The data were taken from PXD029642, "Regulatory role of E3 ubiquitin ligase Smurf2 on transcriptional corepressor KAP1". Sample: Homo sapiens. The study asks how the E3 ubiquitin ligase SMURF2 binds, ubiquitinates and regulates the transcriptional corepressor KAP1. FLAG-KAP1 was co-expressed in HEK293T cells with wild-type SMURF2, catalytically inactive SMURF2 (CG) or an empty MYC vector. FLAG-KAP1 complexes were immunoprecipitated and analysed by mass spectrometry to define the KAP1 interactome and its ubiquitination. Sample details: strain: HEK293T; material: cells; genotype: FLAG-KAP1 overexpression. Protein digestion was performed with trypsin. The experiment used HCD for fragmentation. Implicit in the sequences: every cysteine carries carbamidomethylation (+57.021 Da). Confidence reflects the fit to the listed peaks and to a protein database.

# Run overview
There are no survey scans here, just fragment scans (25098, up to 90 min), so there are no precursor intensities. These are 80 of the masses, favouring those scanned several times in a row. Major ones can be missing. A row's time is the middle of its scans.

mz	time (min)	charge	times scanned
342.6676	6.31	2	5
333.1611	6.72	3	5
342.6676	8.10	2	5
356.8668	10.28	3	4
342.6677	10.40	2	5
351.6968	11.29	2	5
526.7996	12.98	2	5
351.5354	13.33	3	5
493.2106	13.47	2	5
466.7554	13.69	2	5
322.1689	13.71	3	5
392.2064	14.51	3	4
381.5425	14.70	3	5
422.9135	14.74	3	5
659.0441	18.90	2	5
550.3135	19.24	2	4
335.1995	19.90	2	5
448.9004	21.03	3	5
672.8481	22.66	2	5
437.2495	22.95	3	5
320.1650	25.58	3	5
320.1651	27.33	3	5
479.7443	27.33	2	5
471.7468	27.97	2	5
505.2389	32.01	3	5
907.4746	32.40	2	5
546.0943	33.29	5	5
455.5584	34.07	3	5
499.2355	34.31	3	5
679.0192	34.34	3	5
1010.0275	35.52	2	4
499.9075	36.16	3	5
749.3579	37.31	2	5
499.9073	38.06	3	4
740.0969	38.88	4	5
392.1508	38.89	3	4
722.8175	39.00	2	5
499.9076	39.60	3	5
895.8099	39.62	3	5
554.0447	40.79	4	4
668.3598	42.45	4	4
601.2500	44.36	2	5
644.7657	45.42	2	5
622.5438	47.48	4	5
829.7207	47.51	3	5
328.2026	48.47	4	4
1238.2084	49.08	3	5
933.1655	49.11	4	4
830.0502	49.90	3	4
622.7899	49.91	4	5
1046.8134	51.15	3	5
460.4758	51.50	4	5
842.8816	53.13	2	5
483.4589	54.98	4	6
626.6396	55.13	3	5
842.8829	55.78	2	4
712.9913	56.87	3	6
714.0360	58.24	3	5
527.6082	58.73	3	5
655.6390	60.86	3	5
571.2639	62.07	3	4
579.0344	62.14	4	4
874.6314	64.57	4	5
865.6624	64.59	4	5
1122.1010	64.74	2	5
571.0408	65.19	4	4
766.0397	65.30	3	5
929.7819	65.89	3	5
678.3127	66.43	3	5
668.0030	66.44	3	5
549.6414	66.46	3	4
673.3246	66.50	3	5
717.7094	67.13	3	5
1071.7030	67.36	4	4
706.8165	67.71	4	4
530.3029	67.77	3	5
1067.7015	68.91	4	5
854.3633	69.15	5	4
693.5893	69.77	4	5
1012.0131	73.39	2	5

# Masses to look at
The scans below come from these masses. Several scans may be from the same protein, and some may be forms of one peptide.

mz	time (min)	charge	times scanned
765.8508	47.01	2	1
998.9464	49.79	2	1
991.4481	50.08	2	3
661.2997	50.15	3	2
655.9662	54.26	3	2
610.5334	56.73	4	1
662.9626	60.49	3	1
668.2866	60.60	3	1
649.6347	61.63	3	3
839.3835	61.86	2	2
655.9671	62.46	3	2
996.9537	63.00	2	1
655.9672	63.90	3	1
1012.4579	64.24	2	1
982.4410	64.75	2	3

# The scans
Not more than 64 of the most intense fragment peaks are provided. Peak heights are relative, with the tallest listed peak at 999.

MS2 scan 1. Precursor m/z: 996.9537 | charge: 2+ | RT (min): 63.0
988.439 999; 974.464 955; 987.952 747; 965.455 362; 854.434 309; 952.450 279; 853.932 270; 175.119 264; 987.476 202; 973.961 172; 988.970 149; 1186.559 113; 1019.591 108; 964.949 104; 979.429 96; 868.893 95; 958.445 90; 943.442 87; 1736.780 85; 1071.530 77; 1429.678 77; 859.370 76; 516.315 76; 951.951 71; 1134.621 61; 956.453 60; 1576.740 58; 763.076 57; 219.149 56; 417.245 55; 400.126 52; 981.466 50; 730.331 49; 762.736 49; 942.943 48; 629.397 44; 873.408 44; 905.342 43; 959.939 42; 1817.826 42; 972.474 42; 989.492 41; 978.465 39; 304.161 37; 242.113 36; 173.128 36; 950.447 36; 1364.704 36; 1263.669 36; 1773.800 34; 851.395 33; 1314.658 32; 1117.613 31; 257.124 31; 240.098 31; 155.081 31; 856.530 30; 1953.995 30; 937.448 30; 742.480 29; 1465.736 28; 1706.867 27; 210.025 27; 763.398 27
Assigned peaks: 175.119 y(1); 240.098 b(2)-NH3; 257.124 b(2); 400.126 b(3)-NH3; 730.331 y(5); 859.370 y(6); 868.893 y(13)^2; 905.342 b(7)-NH3; 958.445 y(7); 987.952 precursor-H2O^2; 988.439 precursor-NH3^2; 1071.530 y(8); 1186.559 y(9); 1314.658 y(10); 1429.678 y(11); 1576.740 y(12); 1736.780 y(13)
Assignment: QQCFS[+27.9949]KDIVENYFMR, 0.90

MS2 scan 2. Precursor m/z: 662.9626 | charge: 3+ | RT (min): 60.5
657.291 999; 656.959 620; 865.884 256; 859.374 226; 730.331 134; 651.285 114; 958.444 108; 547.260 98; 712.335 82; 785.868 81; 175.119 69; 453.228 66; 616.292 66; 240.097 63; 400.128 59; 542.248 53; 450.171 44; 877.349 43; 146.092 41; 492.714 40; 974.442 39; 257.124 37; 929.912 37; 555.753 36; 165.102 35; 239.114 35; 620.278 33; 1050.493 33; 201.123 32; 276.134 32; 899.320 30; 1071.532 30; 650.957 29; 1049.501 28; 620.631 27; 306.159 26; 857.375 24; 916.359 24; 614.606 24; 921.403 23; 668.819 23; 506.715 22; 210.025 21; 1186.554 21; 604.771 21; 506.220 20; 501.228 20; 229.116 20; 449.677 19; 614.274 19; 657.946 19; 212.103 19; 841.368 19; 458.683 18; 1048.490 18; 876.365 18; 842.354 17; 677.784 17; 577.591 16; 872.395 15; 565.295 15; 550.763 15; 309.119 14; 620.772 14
Against scan 1, this peptide measures about 6.03 Da lighter. The peaks in common include scan 1's b(2), y(1), y(5), y(6), y(7) and y(8). Moved by the same mass, divided by the ion's charge: scan 1's y(13)^2 to 865.884.
Assigned peaks: 175.119 y(1); 201.123 int VE-CO; 229.116 int VE; 239.114 b(2)-H2O; 240.097 b(2)-NH3; 257.124 b(2); 306.159 y(2); 400.128 b(3)-NH3; 449.677 b(7)-H2O^2; 450.171 b(7)-NH3^2; 453.228 y(3); 458.683 b(7)^2; 506.220 b(8)-H2O^2; 506.715 b(8)-NH3^2; 555.753 b(9)-H2O^2; 577.591 y(13)^3; 604.771 y(9)^2; 616.292 y(4); 620.278 b(10)-H2O^2; 620.772 b(10)-NH3^2; 656.959 precursor-H2O^3; 657.291 precursor-NH3^3; 668.819 y(10)^2; 677.784 b(11)-NH3^2; 712.335 y(11)^2; 730.331 y(5); 785.868 y(12)^2; 841.368 b(13)^2; 842.354 y(6)-NH3; 857.375 y(13)-NH3^2; 859.374 y(6); 865.884 y(13)^2; 916.359 b(7); 921.403 y(14)-NH3^2; 929.912 y(14)^2; 958.444 y(7); 1071.532 y(8)
Assignment: QQCFSKDIVENYFMR + a sodium ion in place of a proton (+21.982 Da) (site open), 0.90

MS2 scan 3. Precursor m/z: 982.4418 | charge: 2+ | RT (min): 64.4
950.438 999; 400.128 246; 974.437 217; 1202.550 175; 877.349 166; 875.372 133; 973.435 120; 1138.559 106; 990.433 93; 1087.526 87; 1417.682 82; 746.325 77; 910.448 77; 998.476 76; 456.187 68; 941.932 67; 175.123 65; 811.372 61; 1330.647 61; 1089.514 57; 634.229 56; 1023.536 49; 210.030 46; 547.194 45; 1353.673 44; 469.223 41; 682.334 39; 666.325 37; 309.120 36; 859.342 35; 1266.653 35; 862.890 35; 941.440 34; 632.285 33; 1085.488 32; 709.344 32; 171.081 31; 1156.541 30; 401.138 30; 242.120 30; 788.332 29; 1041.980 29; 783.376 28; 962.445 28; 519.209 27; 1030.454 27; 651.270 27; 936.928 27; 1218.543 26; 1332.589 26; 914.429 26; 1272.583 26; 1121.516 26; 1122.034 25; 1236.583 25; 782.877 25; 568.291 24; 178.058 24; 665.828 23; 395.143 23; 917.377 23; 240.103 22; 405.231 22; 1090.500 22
Assigned peaks: 400.128 b(3); 469.223 y(3); 547.194 b(4); 568.291 y(4)-CH4SO; 632.285 y(4); 634.229 b(5); 665.828 y(10)^2; 666.325 y(10)^2 isotope; 682.334 y(5)-CH4SO; 709.344 y(11)^2; 746.325 y(5); 782.877 y(12)^2; 783.376 y(12)^2 isotope; 811.372 y(6)-CH4SO; 859.342 b(7)-H2O; 862.890 y(13)^2; 875.372 y(6); 877.349 b(7); 910.448 y(7)-CH4SO; 950.438 precursor-CH4SO^2; 962.445 a(8); 973.435 precursor-H2O^2; 974.437 y(7); 990.433 b(8); 1087.526 y(8); 1089.514 b(9); 1138.559 y(9)-CH4SO; 1202.550 y(9); 1218.543 b(10); 1266.653 y(10)-CH4SO; 1330.647 y(10); 1332.589 b(11); 1353.673 y(11)-CH4SO; 1417.682 y(11)
Assignment: [-17.0265]-QQCFSKDIVENYFM[+15.9949]R, 0.99

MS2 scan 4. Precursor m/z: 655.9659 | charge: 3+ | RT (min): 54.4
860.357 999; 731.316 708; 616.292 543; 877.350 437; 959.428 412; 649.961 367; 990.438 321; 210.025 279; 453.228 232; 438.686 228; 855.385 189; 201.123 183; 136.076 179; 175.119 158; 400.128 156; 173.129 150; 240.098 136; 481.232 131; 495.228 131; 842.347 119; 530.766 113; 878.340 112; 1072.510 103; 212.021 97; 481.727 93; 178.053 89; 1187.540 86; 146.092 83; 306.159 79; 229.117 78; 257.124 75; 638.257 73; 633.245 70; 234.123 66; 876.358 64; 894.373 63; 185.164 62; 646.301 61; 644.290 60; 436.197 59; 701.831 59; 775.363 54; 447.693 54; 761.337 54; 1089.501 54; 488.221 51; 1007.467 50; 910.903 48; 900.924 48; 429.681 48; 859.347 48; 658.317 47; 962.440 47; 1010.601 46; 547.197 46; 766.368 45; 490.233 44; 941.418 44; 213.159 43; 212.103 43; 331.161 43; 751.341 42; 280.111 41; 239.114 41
Against scan 2, the neutral mass is about 20.99 Da lighter. Recurring here: that scan's b(2), y(1), y(2), y(3) and y(4). Moved by the same mass, divided by the ion's charge: that scan's y(10)^2 to 658.317, y(11)^2 to 701.831, y(12)^2 to 775.363, y(13)^2 to 855.385.
Assigned peaks: 136.076 immonium Y; 175.119 y(1); 185.164 int IV-CO; 201.123 int DI-CO; 213.159 int IV; 229.117 int DI; 239.114 b(2)-H2O; 240.098 b(2)-NH3; 257.124 b(2); 306.159 y(2); 331.161 int SKD; 400.128 b(3)-NH3; 436.197 y(3)-NH3; 438.686 b(7)-H2O^2; 447.693 b(7)^2; 453.228 y(3); 495.228 b(8)-H2O^2; 547.197 b(4)-NH3; 616.292 y(4); 633.245 b(5)-H2O; 649.961 precursor-H2O^3; 658.317 y(10)^2; 701.831 y(11)^2; 731.316 y(5); 761.337 b(6)-H2O; 766.368 y(12)-H2O^2; 775.363 y(12)^2; 842.347 y(6)-H2O; 855.385 y(13)^2; 860.357 y(6); 876.358 b(7)-H2O; 877.350 b(7)-NH3; 894.373 b(7); 910.903 y(14)-NH3^2; 941.418 y(7)-H2O; 959.428 y(7); 990.438 b(8)-NH3; 1007.467 b(8); 1072.510 y(8); 1089.501 b(9)-NH3; 1187.540 y(9)
Assignment: QQCFSKDIVEN[+0.9840]YFMR, 0.99

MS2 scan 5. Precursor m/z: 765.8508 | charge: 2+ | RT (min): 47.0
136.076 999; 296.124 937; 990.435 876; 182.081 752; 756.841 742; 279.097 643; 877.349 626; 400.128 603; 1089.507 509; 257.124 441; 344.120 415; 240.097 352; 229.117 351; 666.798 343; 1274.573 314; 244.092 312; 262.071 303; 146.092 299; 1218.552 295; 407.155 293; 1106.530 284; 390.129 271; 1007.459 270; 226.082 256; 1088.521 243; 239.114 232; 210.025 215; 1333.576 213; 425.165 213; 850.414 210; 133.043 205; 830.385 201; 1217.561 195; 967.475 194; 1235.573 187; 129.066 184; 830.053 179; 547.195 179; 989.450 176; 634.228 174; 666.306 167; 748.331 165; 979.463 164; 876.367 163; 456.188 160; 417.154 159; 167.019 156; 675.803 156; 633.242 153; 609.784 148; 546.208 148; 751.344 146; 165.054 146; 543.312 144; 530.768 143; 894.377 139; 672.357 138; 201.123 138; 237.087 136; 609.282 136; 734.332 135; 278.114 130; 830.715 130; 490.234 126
Against scan 4, this peptide measures about 435.19 Da lighter. The peaks in common include scan 4's b(2), b(7) and b(8). Moved by the same mass: scan 4's y(5) to 296.124 (y(2) here), y(6) to 425.165 (y(3) here).
Assigned peaks: 133.043 immonium C(cam); 136.076 immonium Y; 182.081 y(1); 201.123 int DI-CO; 226.082 int EN-H2O; 229.117 int DI; 239.114 b(2)-H2O; 240.097 b(2)-NH3; 244.092 int EN; 257.124 b(2); 278.114 y(2)-H2O; 279.097 y(2)-NH3; 296.124 y(2); 400.128 b(3)-NH3; 407.155 y(3)-H2O; 417.154 b(3); 425.165 y(3); 546.208 b(4)-H2O; 547.195 b(4)-NH3; 609.282 b(10)-H2O^2; 609.784 b(10)-H2O^2 isotope; 633.242 b(5)-H2O; 634.228 b(5)-NH3; 666.306 b(11)-H2O^2; 666.798 b(11)-NH3^2; 734.332 y(6)-H2O; 756.841 precursor-H2O^2; 876.367 b(7)-H2O; 877.349 b(7)-NH3; 894.377 b(7); 967.475 y(8); 979.463 a(8); 989.450 b(8)-H2O; 990.435 b(8)-NH3; 1007.459 b(8); 1088.521 b(9)-H2O; 1089.507 b(9)-NH3; 1106.530 b(9); 1217.561 b(10)-H2O; 1218.552 b(10)-NH3; 1235.573 b(10); 1274.573 y(10)
Assignment: QQCFSKDIVENY, 0.99

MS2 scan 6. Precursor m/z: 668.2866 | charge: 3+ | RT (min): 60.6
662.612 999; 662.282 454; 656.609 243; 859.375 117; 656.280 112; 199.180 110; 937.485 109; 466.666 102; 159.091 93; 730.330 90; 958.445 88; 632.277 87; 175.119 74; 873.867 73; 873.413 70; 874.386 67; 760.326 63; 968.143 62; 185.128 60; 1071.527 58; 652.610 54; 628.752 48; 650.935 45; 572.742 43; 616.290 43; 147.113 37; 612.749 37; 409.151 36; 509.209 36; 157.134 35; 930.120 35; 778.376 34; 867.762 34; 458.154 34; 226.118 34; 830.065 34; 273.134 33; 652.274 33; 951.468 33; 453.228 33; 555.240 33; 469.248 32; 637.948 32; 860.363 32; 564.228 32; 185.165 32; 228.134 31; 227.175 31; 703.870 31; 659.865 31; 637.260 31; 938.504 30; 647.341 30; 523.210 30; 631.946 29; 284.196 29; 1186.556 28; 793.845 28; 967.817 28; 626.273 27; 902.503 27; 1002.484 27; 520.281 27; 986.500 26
Relative to scan 1, this peptide measures about 9.95 Da heavier. Recurring here: scan 1's y(1), y(5), y(6), y(7) and y(8). Moved by the same mass, divided by the ion's charge: scan 1's y(13)^2 to 873.867.
Assigned peaks: 175.119 y(1); 453.228 y(3); 458.154 b(7)-NH3^2; 466.666 b(7)^2; 523.210 b(8)^2; 564.228 b(4); 572.742 b(9)^2; 612.749 y(9)^2; 616.290 y(4); 628.752 b(10)-NH3^2; 637.260 b(10)^2; 662.282 precursor-H2O^3; 662.612 precursor-NH3^3; 730.330 y(5); 793.845 y(12)^2; 859.375 y(6); 873.867 y(13)^2; 958.445 y(7); 1071.527 y(8)
Assignment: QQCFSKDIVENYFMR + a calcium ion in place of two protons (+37.947 Da) (site open), 0.90

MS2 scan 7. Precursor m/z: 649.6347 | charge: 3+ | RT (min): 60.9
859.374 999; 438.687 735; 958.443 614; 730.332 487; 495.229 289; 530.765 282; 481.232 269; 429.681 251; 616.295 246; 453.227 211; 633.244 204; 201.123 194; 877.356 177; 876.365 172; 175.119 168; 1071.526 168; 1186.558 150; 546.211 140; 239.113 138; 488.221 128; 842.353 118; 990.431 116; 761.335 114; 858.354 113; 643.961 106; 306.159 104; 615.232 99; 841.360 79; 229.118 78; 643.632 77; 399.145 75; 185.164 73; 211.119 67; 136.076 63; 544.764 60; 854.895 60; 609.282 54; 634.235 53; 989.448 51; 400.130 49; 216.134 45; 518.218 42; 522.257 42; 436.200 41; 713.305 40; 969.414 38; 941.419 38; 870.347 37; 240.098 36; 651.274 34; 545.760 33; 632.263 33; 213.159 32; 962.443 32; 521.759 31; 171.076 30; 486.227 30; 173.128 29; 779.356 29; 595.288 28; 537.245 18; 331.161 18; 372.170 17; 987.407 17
Against scan 4, the neutral mass is about 18.99 Da lighter. Recurring here: scan 4's y(1), y(2), y(3) and y(4).
Assigned peaks: 136.076 immonium Y; 175.119 y(1); 185.164 int IV-CO; 201.123 int DI-CO; 213.159 int IV; 229.118 int DI; 239.113 b(2)-H2O; 240.098 b(2)-NH3; 306.159 y(2); 372.170 b(6)-H2O^2; 399.145 b(3)-H2O; 400.130 b(3)-NH3; 429.681 b(7)-H2O^2; 436.200 y(3)-NH3; 438.687 b(7)^2; 453.227 y(3); 486.227 b(8)-H2O^2; 495.229 b(8)^2; 544.764 b(9)^2; 546.211 b(4)-H2O; 609.282 b(10)^2; 615.232 b(5)-H2O; 616.295 y(4); 633.244 b(5); 643.632 precursor-H2O^3; 643.961 precursor-NH3^3; 713.305 y(5)-NH3; 730.332 y(5); 761.335 b(6); 841.360 y(6)-H2O; 842.353 y(6)-NH3; 858.354 b(7)-H2O; 859.374 y(6); 876.365 b(7); 941.419 y(7)-NH3; 958.443 y(7); 989.448 b(8); 1071.526 y(8); 1186.558 y(9)
Assignment: QQCFS[-18.0106]KDIVENYFMR, 0.65 / QQCFSKD[-18.0106]IVENYFMR, 0.10 / something unlisted, 0.25
The peaks do not settle the modification site.

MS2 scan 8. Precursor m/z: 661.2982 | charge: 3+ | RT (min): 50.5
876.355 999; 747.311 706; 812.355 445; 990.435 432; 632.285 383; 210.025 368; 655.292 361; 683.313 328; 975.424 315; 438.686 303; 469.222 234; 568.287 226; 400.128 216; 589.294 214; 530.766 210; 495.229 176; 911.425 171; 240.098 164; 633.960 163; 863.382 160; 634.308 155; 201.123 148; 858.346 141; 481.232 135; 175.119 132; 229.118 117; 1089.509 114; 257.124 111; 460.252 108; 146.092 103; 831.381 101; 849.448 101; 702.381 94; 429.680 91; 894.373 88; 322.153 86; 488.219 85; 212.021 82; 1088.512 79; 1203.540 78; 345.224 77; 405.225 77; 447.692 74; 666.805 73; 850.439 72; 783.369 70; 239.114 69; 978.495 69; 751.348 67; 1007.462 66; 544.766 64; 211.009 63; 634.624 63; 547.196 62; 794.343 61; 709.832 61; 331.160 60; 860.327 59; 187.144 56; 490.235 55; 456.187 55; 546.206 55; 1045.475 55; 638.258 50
Compared with scan 4, this peptide measures about 16.00 Da heavier. The peaks in common include scan 4's b(2), b(7), b(7)^2, b(8) and y(1). Shifted by that mass: scan 4's y(2) to 322.153, y(3) to 469.222, y(4) to 632.285, y(5) to 747.311, y(6) to 876.355.
Assigned peaks: 175.119 y(1); 201.123 int DI-CO; 229.118 int DI; 239.114 b(2)-H2O; 240.098 b(2)-NH3; 257.124 b(2); 322.153 y(2); 331.160 int SKD; 400.128 b(3)-NH3; 405.225 y(3)-CH4SO; 429.680 y(6)-H2O^2; 438.686 y(6)^2; 447.692 b(7)^2; 469.222 y(3); 488.219 y(7)^2; 495.229 b(8)-H2O^2; 546.206 b(4)-H2O; 547.196 b(4)-NH3; 568.287 y(4)-CH4SO; 632.285 y(4); 655.292 precursor-H2O^3; 666.805 b(11)-H2O^2; 683.313 y(5)-CH4SO; 709.832 y(11)^2; 747.311 y(5); 783.369 y(12)^2; 812.355 y(6)-CH4SO; 831.381 y(13)-CH4SO^2; 858.346 y(6)-H2O; 863.382 y(13)^2; 876.355 y(6); 894.373 b(7); 911.425 y(7)-CH4SO; 975.424 y(7); 990.435 b(8)-NH3; 1007.462 b(8); 1088.512 y(8); 1089.509 b(9)-NH3; 1203.540 y(9)
Assignment: QQCFSKDIVEN[+0.9840]YFM[+15.9949]R, 0.99

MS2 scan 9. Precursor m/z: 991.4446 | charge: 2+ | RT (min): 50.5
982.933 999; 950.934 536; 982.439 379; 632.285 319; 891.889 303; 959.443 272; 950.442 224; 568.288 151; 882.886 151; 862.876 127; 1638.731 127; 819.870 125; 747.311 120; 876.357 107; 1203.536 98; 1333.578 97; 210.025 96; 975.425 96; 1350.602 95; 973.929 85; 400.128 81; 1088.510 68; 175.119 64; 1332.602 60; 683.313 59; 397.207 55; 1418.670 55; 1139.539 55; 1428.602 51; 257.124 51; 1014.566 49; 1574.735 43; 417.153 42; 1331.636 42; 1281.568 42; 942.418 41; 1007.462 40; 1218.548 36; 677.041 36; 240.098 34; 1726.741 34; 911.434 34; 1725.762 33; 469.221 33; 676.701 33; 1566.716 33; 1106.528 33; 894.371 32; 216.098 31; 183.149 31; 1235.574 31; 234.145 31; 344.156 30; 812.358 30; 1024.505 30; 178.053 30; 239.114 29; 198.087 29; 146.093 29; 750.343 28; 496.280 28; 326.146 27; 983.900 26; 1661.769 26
Same neutral mass as scan 8, in a different charge state and at about the same time. Shared peaks include that scan's y(1), y(3), y(4), y(5), y(6), y(7), y(8) and y(9).
Assigned peaks: 175.119 y(1); 239.114 b(2)-H2O; 240.098 b(2)-NH3; 257.124 b(2); 400.128 b(3)-NH3; 417.153 b(3); 469.221 y(3); 568.288 y(4)-CH4SO; 632.285 y(4); 683.313 y(5)-CH4SO; 747.311 y(5); 812.358 y(6)-CH4SO; 876.357 y(6); 894.371 b(7); 959.443 precursor-CH4SO^2; 975.425 y(7); 982.439 precursor-H2O^2; 982.933 precursor-NH3^2; 1007.462 b(8); 1024.505 y(8)-CH4SO; 1088.510 y(8); 1106.528 b(9); 1139.539 y(9)-CH4SO; 1203.536 y(9); 1218.548 b(10)-NH3; 1235.574 b(10); 1331.636 y(10); 1332.602 b(11)-H2O; 1333.578 b(11)-NH3; 1350.602 b(11); 1418.670 y(11); 1661.769 y(13)-CH4SO; 1725.762 y(13)
Assignment: QQCFSKDIVEN[+0.9840]YFM[+15.9949]R, 0.99

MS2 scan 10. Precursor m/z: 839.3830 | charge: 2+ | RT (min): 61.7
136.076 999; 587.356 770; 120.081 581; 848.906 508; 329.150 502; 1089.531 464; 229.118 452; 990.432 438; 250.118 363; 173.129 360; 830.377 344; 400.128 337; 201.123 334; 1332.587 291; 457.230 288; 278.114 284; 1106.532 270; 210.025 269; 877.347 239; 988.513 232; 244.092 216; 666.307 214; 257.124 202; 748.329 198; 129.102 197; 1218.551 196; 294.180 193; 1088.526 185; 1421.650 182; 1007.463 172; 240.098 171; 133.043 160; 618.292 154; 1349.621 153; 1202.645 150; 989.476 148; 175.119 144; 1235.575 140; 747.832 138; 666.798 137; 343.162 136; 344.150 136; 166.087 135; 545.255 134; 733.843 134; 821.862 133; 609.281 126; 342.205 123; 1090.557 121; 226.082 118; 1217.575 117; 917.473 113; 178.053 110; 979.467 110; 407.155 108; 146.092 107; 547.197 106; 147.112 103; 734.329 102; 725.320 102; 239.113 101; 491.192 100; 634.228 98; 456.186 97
Relative to scan 5, the neutral mass is about 147.06 Da heavier. Shared peaks include scan 5's b(2), b(8), b(9) and b(10). Shifted by that mass: scan 5's y(1) to 329.150 (y(2) here), y(10) to 1421.650 (y(11) here).
Assigned peaks: 120.081 immonium F; 133.043 immonium C(cam); 136.076 immonium Y; 166.087 y(1); 201.123 int DI-CO; 226.082 int EN-H2O; 229.118 int DI; 239.113 b(2)-H2O; 240.098 b(2)-NH3; 244.092 int EN; 250.118 int NY-CO; 257.124 b(2); 278.114 int NY; 329.150 y(2); 342.205 int IVE; 343.162 int VEN; 400.128 b(3)-NH3; 407.155 int ENY; 457.230 int DIVE; 545.255 b(9)-NH3^2; 547.197 b(4)-NH3; 609.281 b(10)-H2O^2; 618.292 b(10)^2; 634.228 b(5)-NH3; 666.307 b(11)-H2O^2; 666.798 b(11)-NH3^2; 747.832 b(12)-H2O^2; 748.329 b(12)-NH3^2; 830.377 precursor-H2O^2; 877.347 b(7)-NH3; 979.467 a(8); 990.432 b(8)-NH3; 1007.463 b(8); 1088.526 b(9)-H2O; 1106.532 b(9); 1217.575 b(10)-H2O; 1218.551 b(10)-NH3; 1235.575 b(10); 1332.587 b(11)-NH3; 1349.621 b(11); 1421.650 y(11)
Assignment: QQCFSKDIVENYF, 0.99

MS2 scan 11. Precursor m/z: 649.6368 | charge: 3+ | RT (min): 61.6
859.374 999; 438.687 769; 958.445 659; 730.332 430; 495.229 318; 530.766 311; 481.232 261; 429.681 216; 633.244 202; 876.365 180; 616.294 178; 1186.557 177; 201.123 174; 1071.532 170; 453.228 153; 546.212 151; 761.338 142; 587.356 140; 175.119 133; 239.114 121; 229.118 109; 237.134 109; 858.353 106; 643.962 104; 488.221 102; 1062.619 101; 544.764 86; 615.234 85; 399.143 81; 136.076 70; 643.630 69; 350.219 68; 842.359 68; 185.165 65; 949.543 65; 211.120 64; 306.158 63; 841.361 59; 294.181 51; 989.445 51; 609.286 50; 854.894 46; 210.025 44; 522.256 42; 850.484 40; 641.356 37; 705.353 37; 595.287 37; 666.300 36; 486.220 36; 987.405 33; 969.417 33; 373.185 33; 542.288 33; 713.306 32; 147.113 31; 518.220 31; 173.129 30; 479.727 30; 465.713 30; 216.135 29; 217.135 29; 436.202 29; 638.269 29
Assigned peaks: 136.076 immonium Y; 175.119 y(1); 201.123 int DI-CO; 229.118 int DI; 239.114 b(2)-H2O; 306.158 y(2); 399.143 b(3)-H2O; 429.681 b(7)-H2O^2; 436.202 y(3)-NH3; 438.687 b(7)^2; 453.228 y(3); 479.727 y(7)^2; 486.220 b(8)-H2O^2; 495.229 b(8)^2; 544.764 b(9)^2; 546.212 b(4)-H2O; 609.286 b(10)^2; 615.234 b(5)-H2O; 616.294 y(4); 633.244 b(5); 643.630 precursor-H2O^3; 643.962 precursor-NH3^3; 666.300 b(11)^2; 713.306 y(5)-NH3; 730.332 y(5); 761.338 b(6); 841.361 y(6)-H2O; 842.359 y(6)-NH3; 858.353 b(7)-H2O; 859.374 y(6); 876.365 b(7); 958.445 y(7); 989.445 b(8); 1071.532 y(8); 1186.557 y(9)
Assignment: QQCFS[-18.0106]KDIVENYFMR, 0.40 / something unlisted, 0.60

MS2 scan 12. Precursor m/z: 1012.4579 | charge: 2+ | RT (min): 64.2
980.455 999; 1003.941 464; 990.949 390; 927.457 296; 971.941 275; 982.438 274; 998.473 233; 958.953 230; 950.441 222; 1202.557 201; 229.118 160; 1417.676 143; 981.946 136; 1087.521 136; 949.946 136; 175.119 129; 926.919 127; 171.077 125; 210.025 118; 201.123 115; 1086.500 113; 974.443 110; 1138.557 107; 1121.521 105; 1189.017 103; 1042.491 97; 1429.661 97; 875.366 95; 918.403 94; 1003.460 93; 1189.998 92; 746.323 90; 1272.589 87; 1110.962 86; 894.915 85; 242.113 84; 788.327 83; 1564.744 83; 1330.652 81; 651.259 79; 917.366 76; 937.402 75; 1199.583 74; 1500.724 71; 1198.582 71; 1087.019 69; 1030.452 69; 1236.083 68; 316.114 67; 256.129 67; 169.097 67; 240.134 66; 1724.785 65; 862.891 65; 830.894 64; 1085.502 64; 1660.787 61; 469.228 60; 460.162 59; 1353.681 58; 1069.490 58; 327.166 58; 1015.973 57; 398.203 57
Compared with scan 3, this peptide measures about 60.03 Da heavier. The peaks in common include that scan's y(5), y(6), y(7), y(8), y(9), y(10), y(11) and y(13)^2. Shifted by that mass: that scan's b(3) to 460.162, b(7) to 937.402.
Assigned peaks: 175.119 y(1); 460.162 b(3); 469.228 y(3); 746.323 y(5); 830.894 y(13)-CH4SO^2; 862.891 y(13)^2; 875.366 y(6); 894.915 y(14)-CH4SO^2; 918.403 y(14)-NH3^2; 926.919 y(14)^2; 937.402 b(7); 974.443 y(7); 980.455 precursor-CH4SO^2; 1003.460 precursor-H2O^2; 1003.941 precursor-NH3^2; 1087.521 y(8); 1138.557 y(9)-CH4SO; 1202.557 y(9); 1330.652 y(10); 1353.681 y(11)-CH4SO; 1417.676 y(11); 1564.744 y(12); 1660.787 y(13)-CH4SO; 1724.785 y(13)
Assignment: [+43.0058]-QQCFSKDIVENYFM[+15.9949]R, 0.90

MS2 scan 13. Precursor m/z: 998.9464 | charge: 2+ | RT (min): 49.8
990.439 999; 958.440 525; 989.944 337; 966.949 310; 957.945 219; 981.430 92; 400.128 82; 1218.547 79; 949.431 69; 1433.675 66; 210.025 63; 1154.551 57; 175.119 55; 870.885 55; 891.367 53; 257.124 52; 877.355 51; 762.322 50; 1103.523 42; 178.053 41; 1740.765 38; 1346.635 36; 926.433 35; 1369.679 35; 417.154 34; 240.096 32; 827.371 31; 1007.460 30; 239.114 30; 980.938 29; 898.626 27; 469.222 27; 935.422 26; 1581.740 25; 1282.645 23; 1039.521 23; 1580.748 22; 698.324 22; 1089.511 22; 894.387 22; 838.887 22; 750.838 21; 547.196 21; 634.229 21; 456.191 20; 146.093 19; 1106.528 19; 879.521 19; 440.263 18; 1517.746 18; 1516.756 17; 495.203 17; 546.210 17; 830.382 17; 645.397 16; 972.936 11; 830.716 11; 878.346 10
Relative to scan 1, the neutral mass is about 3.99 Da heavier. Recurring here: scan 1's b(2) and y(1). Shifted by that mass, divided by the ion's charge: that scan's y(11) to 1433.675, y(12) to 1580.748, y(13) to 1740.765, y(13)^2 to 870.885.
Assigned peaks: 175.119 y(1); 239.114 b(2)-H2O; 240.096 b(2)-NH3; 257.124 b(2); 400.128 b(3)-NH3; 417.154 b(3); 546.210 b(4)-H2O; 547.196 b(4)-NH3; 634.229 b(5)-NH3; 762.322 y(5); 830.382 b(13)^2; 870.885 y(13)^2; 877.355 b(7)-NH3; 891.367 y(6); 894.387 b(7); 989.944 precursor-H2O^2; 990.439 y(7); 1007.460 b(8); 1089.511 b(9)-NH3; 1103.523 y(8); 1106.528 b(9); 1218.547 y(9); 1346.635 y(10); 1433.675 y(11); 1580.748 y(12); 1581.740 y(12) isotope; 1740.765 y(13)
Assignment: QQCFSKDIVENYFM[+31.9898]R, 0.90

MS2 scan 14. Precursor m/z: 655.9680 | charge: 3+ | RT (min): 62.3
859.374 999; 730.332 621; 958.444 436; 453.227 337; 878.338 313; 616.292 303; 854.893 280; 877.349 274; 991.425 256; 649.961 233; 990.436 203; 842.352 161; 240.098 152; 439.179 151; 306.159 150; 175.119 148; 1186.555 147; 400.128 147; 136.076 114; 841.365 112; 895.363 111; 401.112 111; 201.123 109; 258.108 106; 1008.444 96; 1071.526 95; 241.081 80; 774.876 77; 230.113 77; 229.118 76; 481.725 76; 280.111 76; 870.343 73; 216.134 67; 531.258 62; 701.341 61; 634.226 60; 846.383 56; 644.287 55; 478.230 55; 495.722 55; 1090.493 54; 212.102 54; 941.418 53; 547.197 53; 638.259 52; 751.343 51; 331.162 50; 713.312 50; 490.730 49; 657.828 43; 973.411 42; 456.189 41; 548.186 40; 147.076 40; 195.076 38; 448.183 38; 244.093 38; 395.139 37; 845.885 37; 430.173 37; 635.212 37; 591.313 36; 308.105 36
Same precursor as scan 4, but 8 min later. A modification may sit on another residue here, which would move the fragments between the two sites. Shared peaks include that scan's y(1), y(2), y(3) and y(4).
Assigned peaks: 136.076 immonium Y; 175.119 y(1); 201.123 int DI-CO; 216.134 int SK; 229.118 int DI; 230.113 a(2); 240.098 b(2)-H2O; 241.081 b(2)-NH3; 244.093 int EN; 258.108 b(2); 280.111 int CF-CO; 306.159 y(2); 308.105 int CF; 331.162 int SKD; 395.139 int CFS; 400.128 b(3)-H2O; 401.112 b(3)-NH3; 439.179 b(7)-H2O^2; 448.183 b(7)^2; 453.227 y(3); 478.230 int FSKD; 495.722 b(8)-H2O^2; 547.197 b(4)-H2O; 548.186 b(4)-NH3; 616.292 y(4); 634.226 b(5)-H2O; 635.212 b(5)-NH3; 649.961 precursor-H2O^3; 657.828 y(10)^2; 701.341 y(11)^2; 713.312 y(5)-NH3; 730.332 y(5); 774.876 y(12)^2; 841.365 y(6)-H2O; 842.352 y(6)-NH3; 845.885 y(13)-H2O^2; 846.383 y(13)-NH3^2; 854.893 y(13)^2; 859.374 y(6); 877.349 b(7)-H2O; 878.338 b(7)-NH3; 895.363 b(7); 941.418 y(7)-NH3; 958.444 y(7); 990.436 b(8)-H2O; 991.425 b(8)-NH3; 1008.444 b(8); 1071.526 y(8); 1090.493 b(9)-NH3; 1186.555 y(9)
Assignment: QQ[+0.9840]CFSKDIVENYFMR, 0.99

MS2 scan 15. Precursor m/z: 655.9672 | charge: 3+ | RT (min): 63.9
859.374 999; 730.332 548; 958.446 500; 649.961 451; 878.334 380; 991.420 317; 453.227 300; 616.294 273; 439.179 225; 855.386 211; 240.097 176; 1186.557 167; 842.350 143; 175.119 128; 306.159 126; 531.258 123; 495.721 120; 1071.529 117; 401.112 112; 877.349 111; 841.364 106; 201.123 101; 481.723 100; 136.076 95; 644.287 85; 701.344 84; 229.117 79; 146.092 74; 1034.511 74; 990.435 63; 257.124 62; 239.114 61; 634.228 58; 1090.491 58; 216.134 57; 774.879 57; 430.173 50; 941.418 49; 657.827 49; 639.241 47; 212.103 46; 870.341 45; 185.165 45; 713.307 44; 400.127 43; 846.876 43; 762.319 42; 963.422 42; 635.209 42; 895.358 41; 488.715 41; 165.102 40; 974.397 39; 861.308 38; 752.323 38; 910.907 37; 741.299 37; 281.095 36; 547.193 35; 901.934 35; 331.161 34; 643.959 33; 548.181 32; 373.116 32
Same precursor as scan 14, but 2 min later. The peaks in common include that scan's y(5), y(6), y(7), y(8), y(9), y(10)^2, y(11)^2 and y(12)^2.
Assigned peaks: 136.076 immonium Y; 175.119 y(1); 201.123 int DI-CO; 216.134 int SK; 229.117 int DI; 240.097 b(2)-H2O; 306.159 y(2); 331.161 int SKD; 400.127 b(3)-H2O; 401.112 b(3)-NH3; 439.179 b(7)-H2O^2; 453.227 y(3); 495.721 b(8)-H2O^2; 547.193 b(4)-H2O; 548.181 b(4)-NH3; 616.294 y(4); 634.228 b(5)-H2O; 635.209 b(5)-NH3; 649.961 precursor-H2O^3; 657.827 y(10)^2; 701.344 y(11)^2; 713.307 y(5)-NH3; 730.332 y(5); 762.319 b(6)-H2O; 774.879 y(12)^2; 841.364 y(6)-H2O; 842.350 y(6)-NH3; 859.374 y(6); 877.349 b(7)-H2O; 878.334 b(7)-NH3; 895.358 b(7); 910.907 y(14)-NH3^2; 941.418 y(7)-NH3; 958.446 y(7); 990.435 b(8)-H2O; 991.420 b(8)-NH3; 1071.529 y(8); 1090.491 b(9)-NH3; 1186.557 y(9)
Assignment: QQ[+0.9840]CFSKDIVENYFMR, 0.70 / something unlisted, 0.30

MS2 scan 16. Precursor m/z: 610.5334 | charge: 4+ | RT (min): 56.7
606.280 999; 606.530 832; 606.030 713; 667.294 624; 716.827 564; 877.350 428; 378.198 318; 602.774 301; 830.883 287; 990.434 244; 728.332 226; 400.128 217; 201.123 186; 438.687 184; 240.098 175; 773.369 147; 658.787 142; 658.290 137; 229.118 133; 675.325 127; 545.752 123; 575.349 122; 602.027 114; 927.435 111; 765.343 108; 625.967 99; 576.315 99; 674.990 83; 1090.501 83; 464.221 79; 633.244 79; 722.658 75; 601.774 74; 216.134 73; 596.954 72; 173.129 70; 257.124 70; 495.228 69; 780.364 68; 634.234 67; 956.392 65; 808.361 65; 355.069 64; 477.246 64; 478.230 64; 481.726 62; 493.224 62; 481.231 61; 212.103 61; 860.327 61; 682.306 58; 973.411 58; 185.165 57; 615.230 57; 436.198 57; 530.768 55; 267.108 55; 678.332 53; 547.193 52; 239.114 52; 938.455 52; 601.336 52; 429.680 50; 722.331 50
Relative to scan 10, this peptide measures about 761.35 Da heavier. The peaks in common include that scan's b(2). Moved by the same mass: that scan's y(1) to 927.435 (y(8) here), y(2) to 1090.501 (y(9) here).
Assigned peaks: 201.123 int DI-CO; 216.134 y(2)-H2O; 229.118 int DI; 239.114 b(2)-H2O; 240.098 b(2)-NH3; 257.124 b(2); 378.198 y(4); 400.128 b(3)-NH3; 438.687 b(7)-H2O^2; 464.221 y(8)^2; 478.230 int FSKD; 493.224 y(5); 495.228 b(8)-H2O^2; 545.752 y(9)^2; 547.193 b(4)-NH3; 596.954 y(15)^3; 602.774 y(10)^2; 606.030 precursor-H2O^4; 606.280 precursor-NH3^4; 606.530 precursor-NH3^4 isotope; 625.967 y(16)^3; 633.244 b(5)-H2O; 634.234 b(5)-NH3; 658.290 y(11)-H2O^2; 658.787 y(11)-NH3^2; 667.294 y(11)^2; 674.990 y(17)^3; 675.325 y(17)^3 isotope; 716.827 y(12)^2; 728.332 y(18)^3; 773.369 y(13)^2; 780.364 y(7); 830.883 y(14)^2; 877.350 b(7)-NH3; 927.435 y(8); 938.455 y(16)^2; 990.434 b(8)-NH3; 1090.501 y(9)
Assignment: QQCFSKDIVENYFMRDSGSK, 0.99

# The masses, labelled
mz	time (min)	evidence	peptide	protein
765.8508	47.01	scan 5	QQCFSKDIVENY	TRIM28
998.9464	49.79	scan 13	QQCFSKDIVENYFM[+31.9898]R	TRIM28
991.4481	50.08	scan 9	QQCFSKDIVEN[+0.9840]YFM[+15.9949]R	TRIM28
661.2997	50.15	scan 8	QQCFSKDIVEN[+0.9840]YFM[+15.9949]R	TRIM28
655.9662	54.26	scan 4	QQCFSKDIVEN[+0.9840]YFMR	TRIM28
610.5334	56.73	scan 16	QQCFSKDIVENYFMRDSGSK	TRIM28
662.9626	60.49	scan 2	QQCFSKDIVENYFMR with a sodium ion in place of a proton (+21.982 Da); the site is not settled	TRIM28
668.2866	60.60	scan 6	QQCFSKDIVENYFMR with a calcium ion in place of two protons (+37.947 Da); the site is not settled	TRIM28
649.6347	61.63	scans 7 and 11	QQCFS[-18.0106]KDIVENYFMR (uncertain)	TRIM28, if the peptide is right
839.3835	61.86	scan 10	QQCFSKDIVENYF	TRIM28
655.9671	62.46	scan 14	QQ[+0.9840]CFSKDIVENYFMR	TRIM28
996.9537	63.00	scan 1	QQCFS[+27.9949]KDIVENYFMR	TRIM28
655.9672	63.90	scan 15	QQ[+0.9840]CFSKDIVENYFMR (uncertain)	TRIM28, if the peptide is right
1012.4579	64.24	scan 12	[+43.0058]-QQCFSKDIVENYFM[+15.9949]R	TRIM28
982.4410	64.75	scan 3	[-17.0265]-QQCFSKDIVENYFM[+15.9949]R	TRIM28

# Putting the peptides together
- Scans 1, 2, 3, 4, 5, 6, 8, 9, 10, 12, 13, 14 and 16: 4 peptides of Transcription intermediary factor 1-beta (TRIM28, Q13263). These scans cover residues 122-141 of its 835 residues. Scans 7, 11 and 15 may belong here too.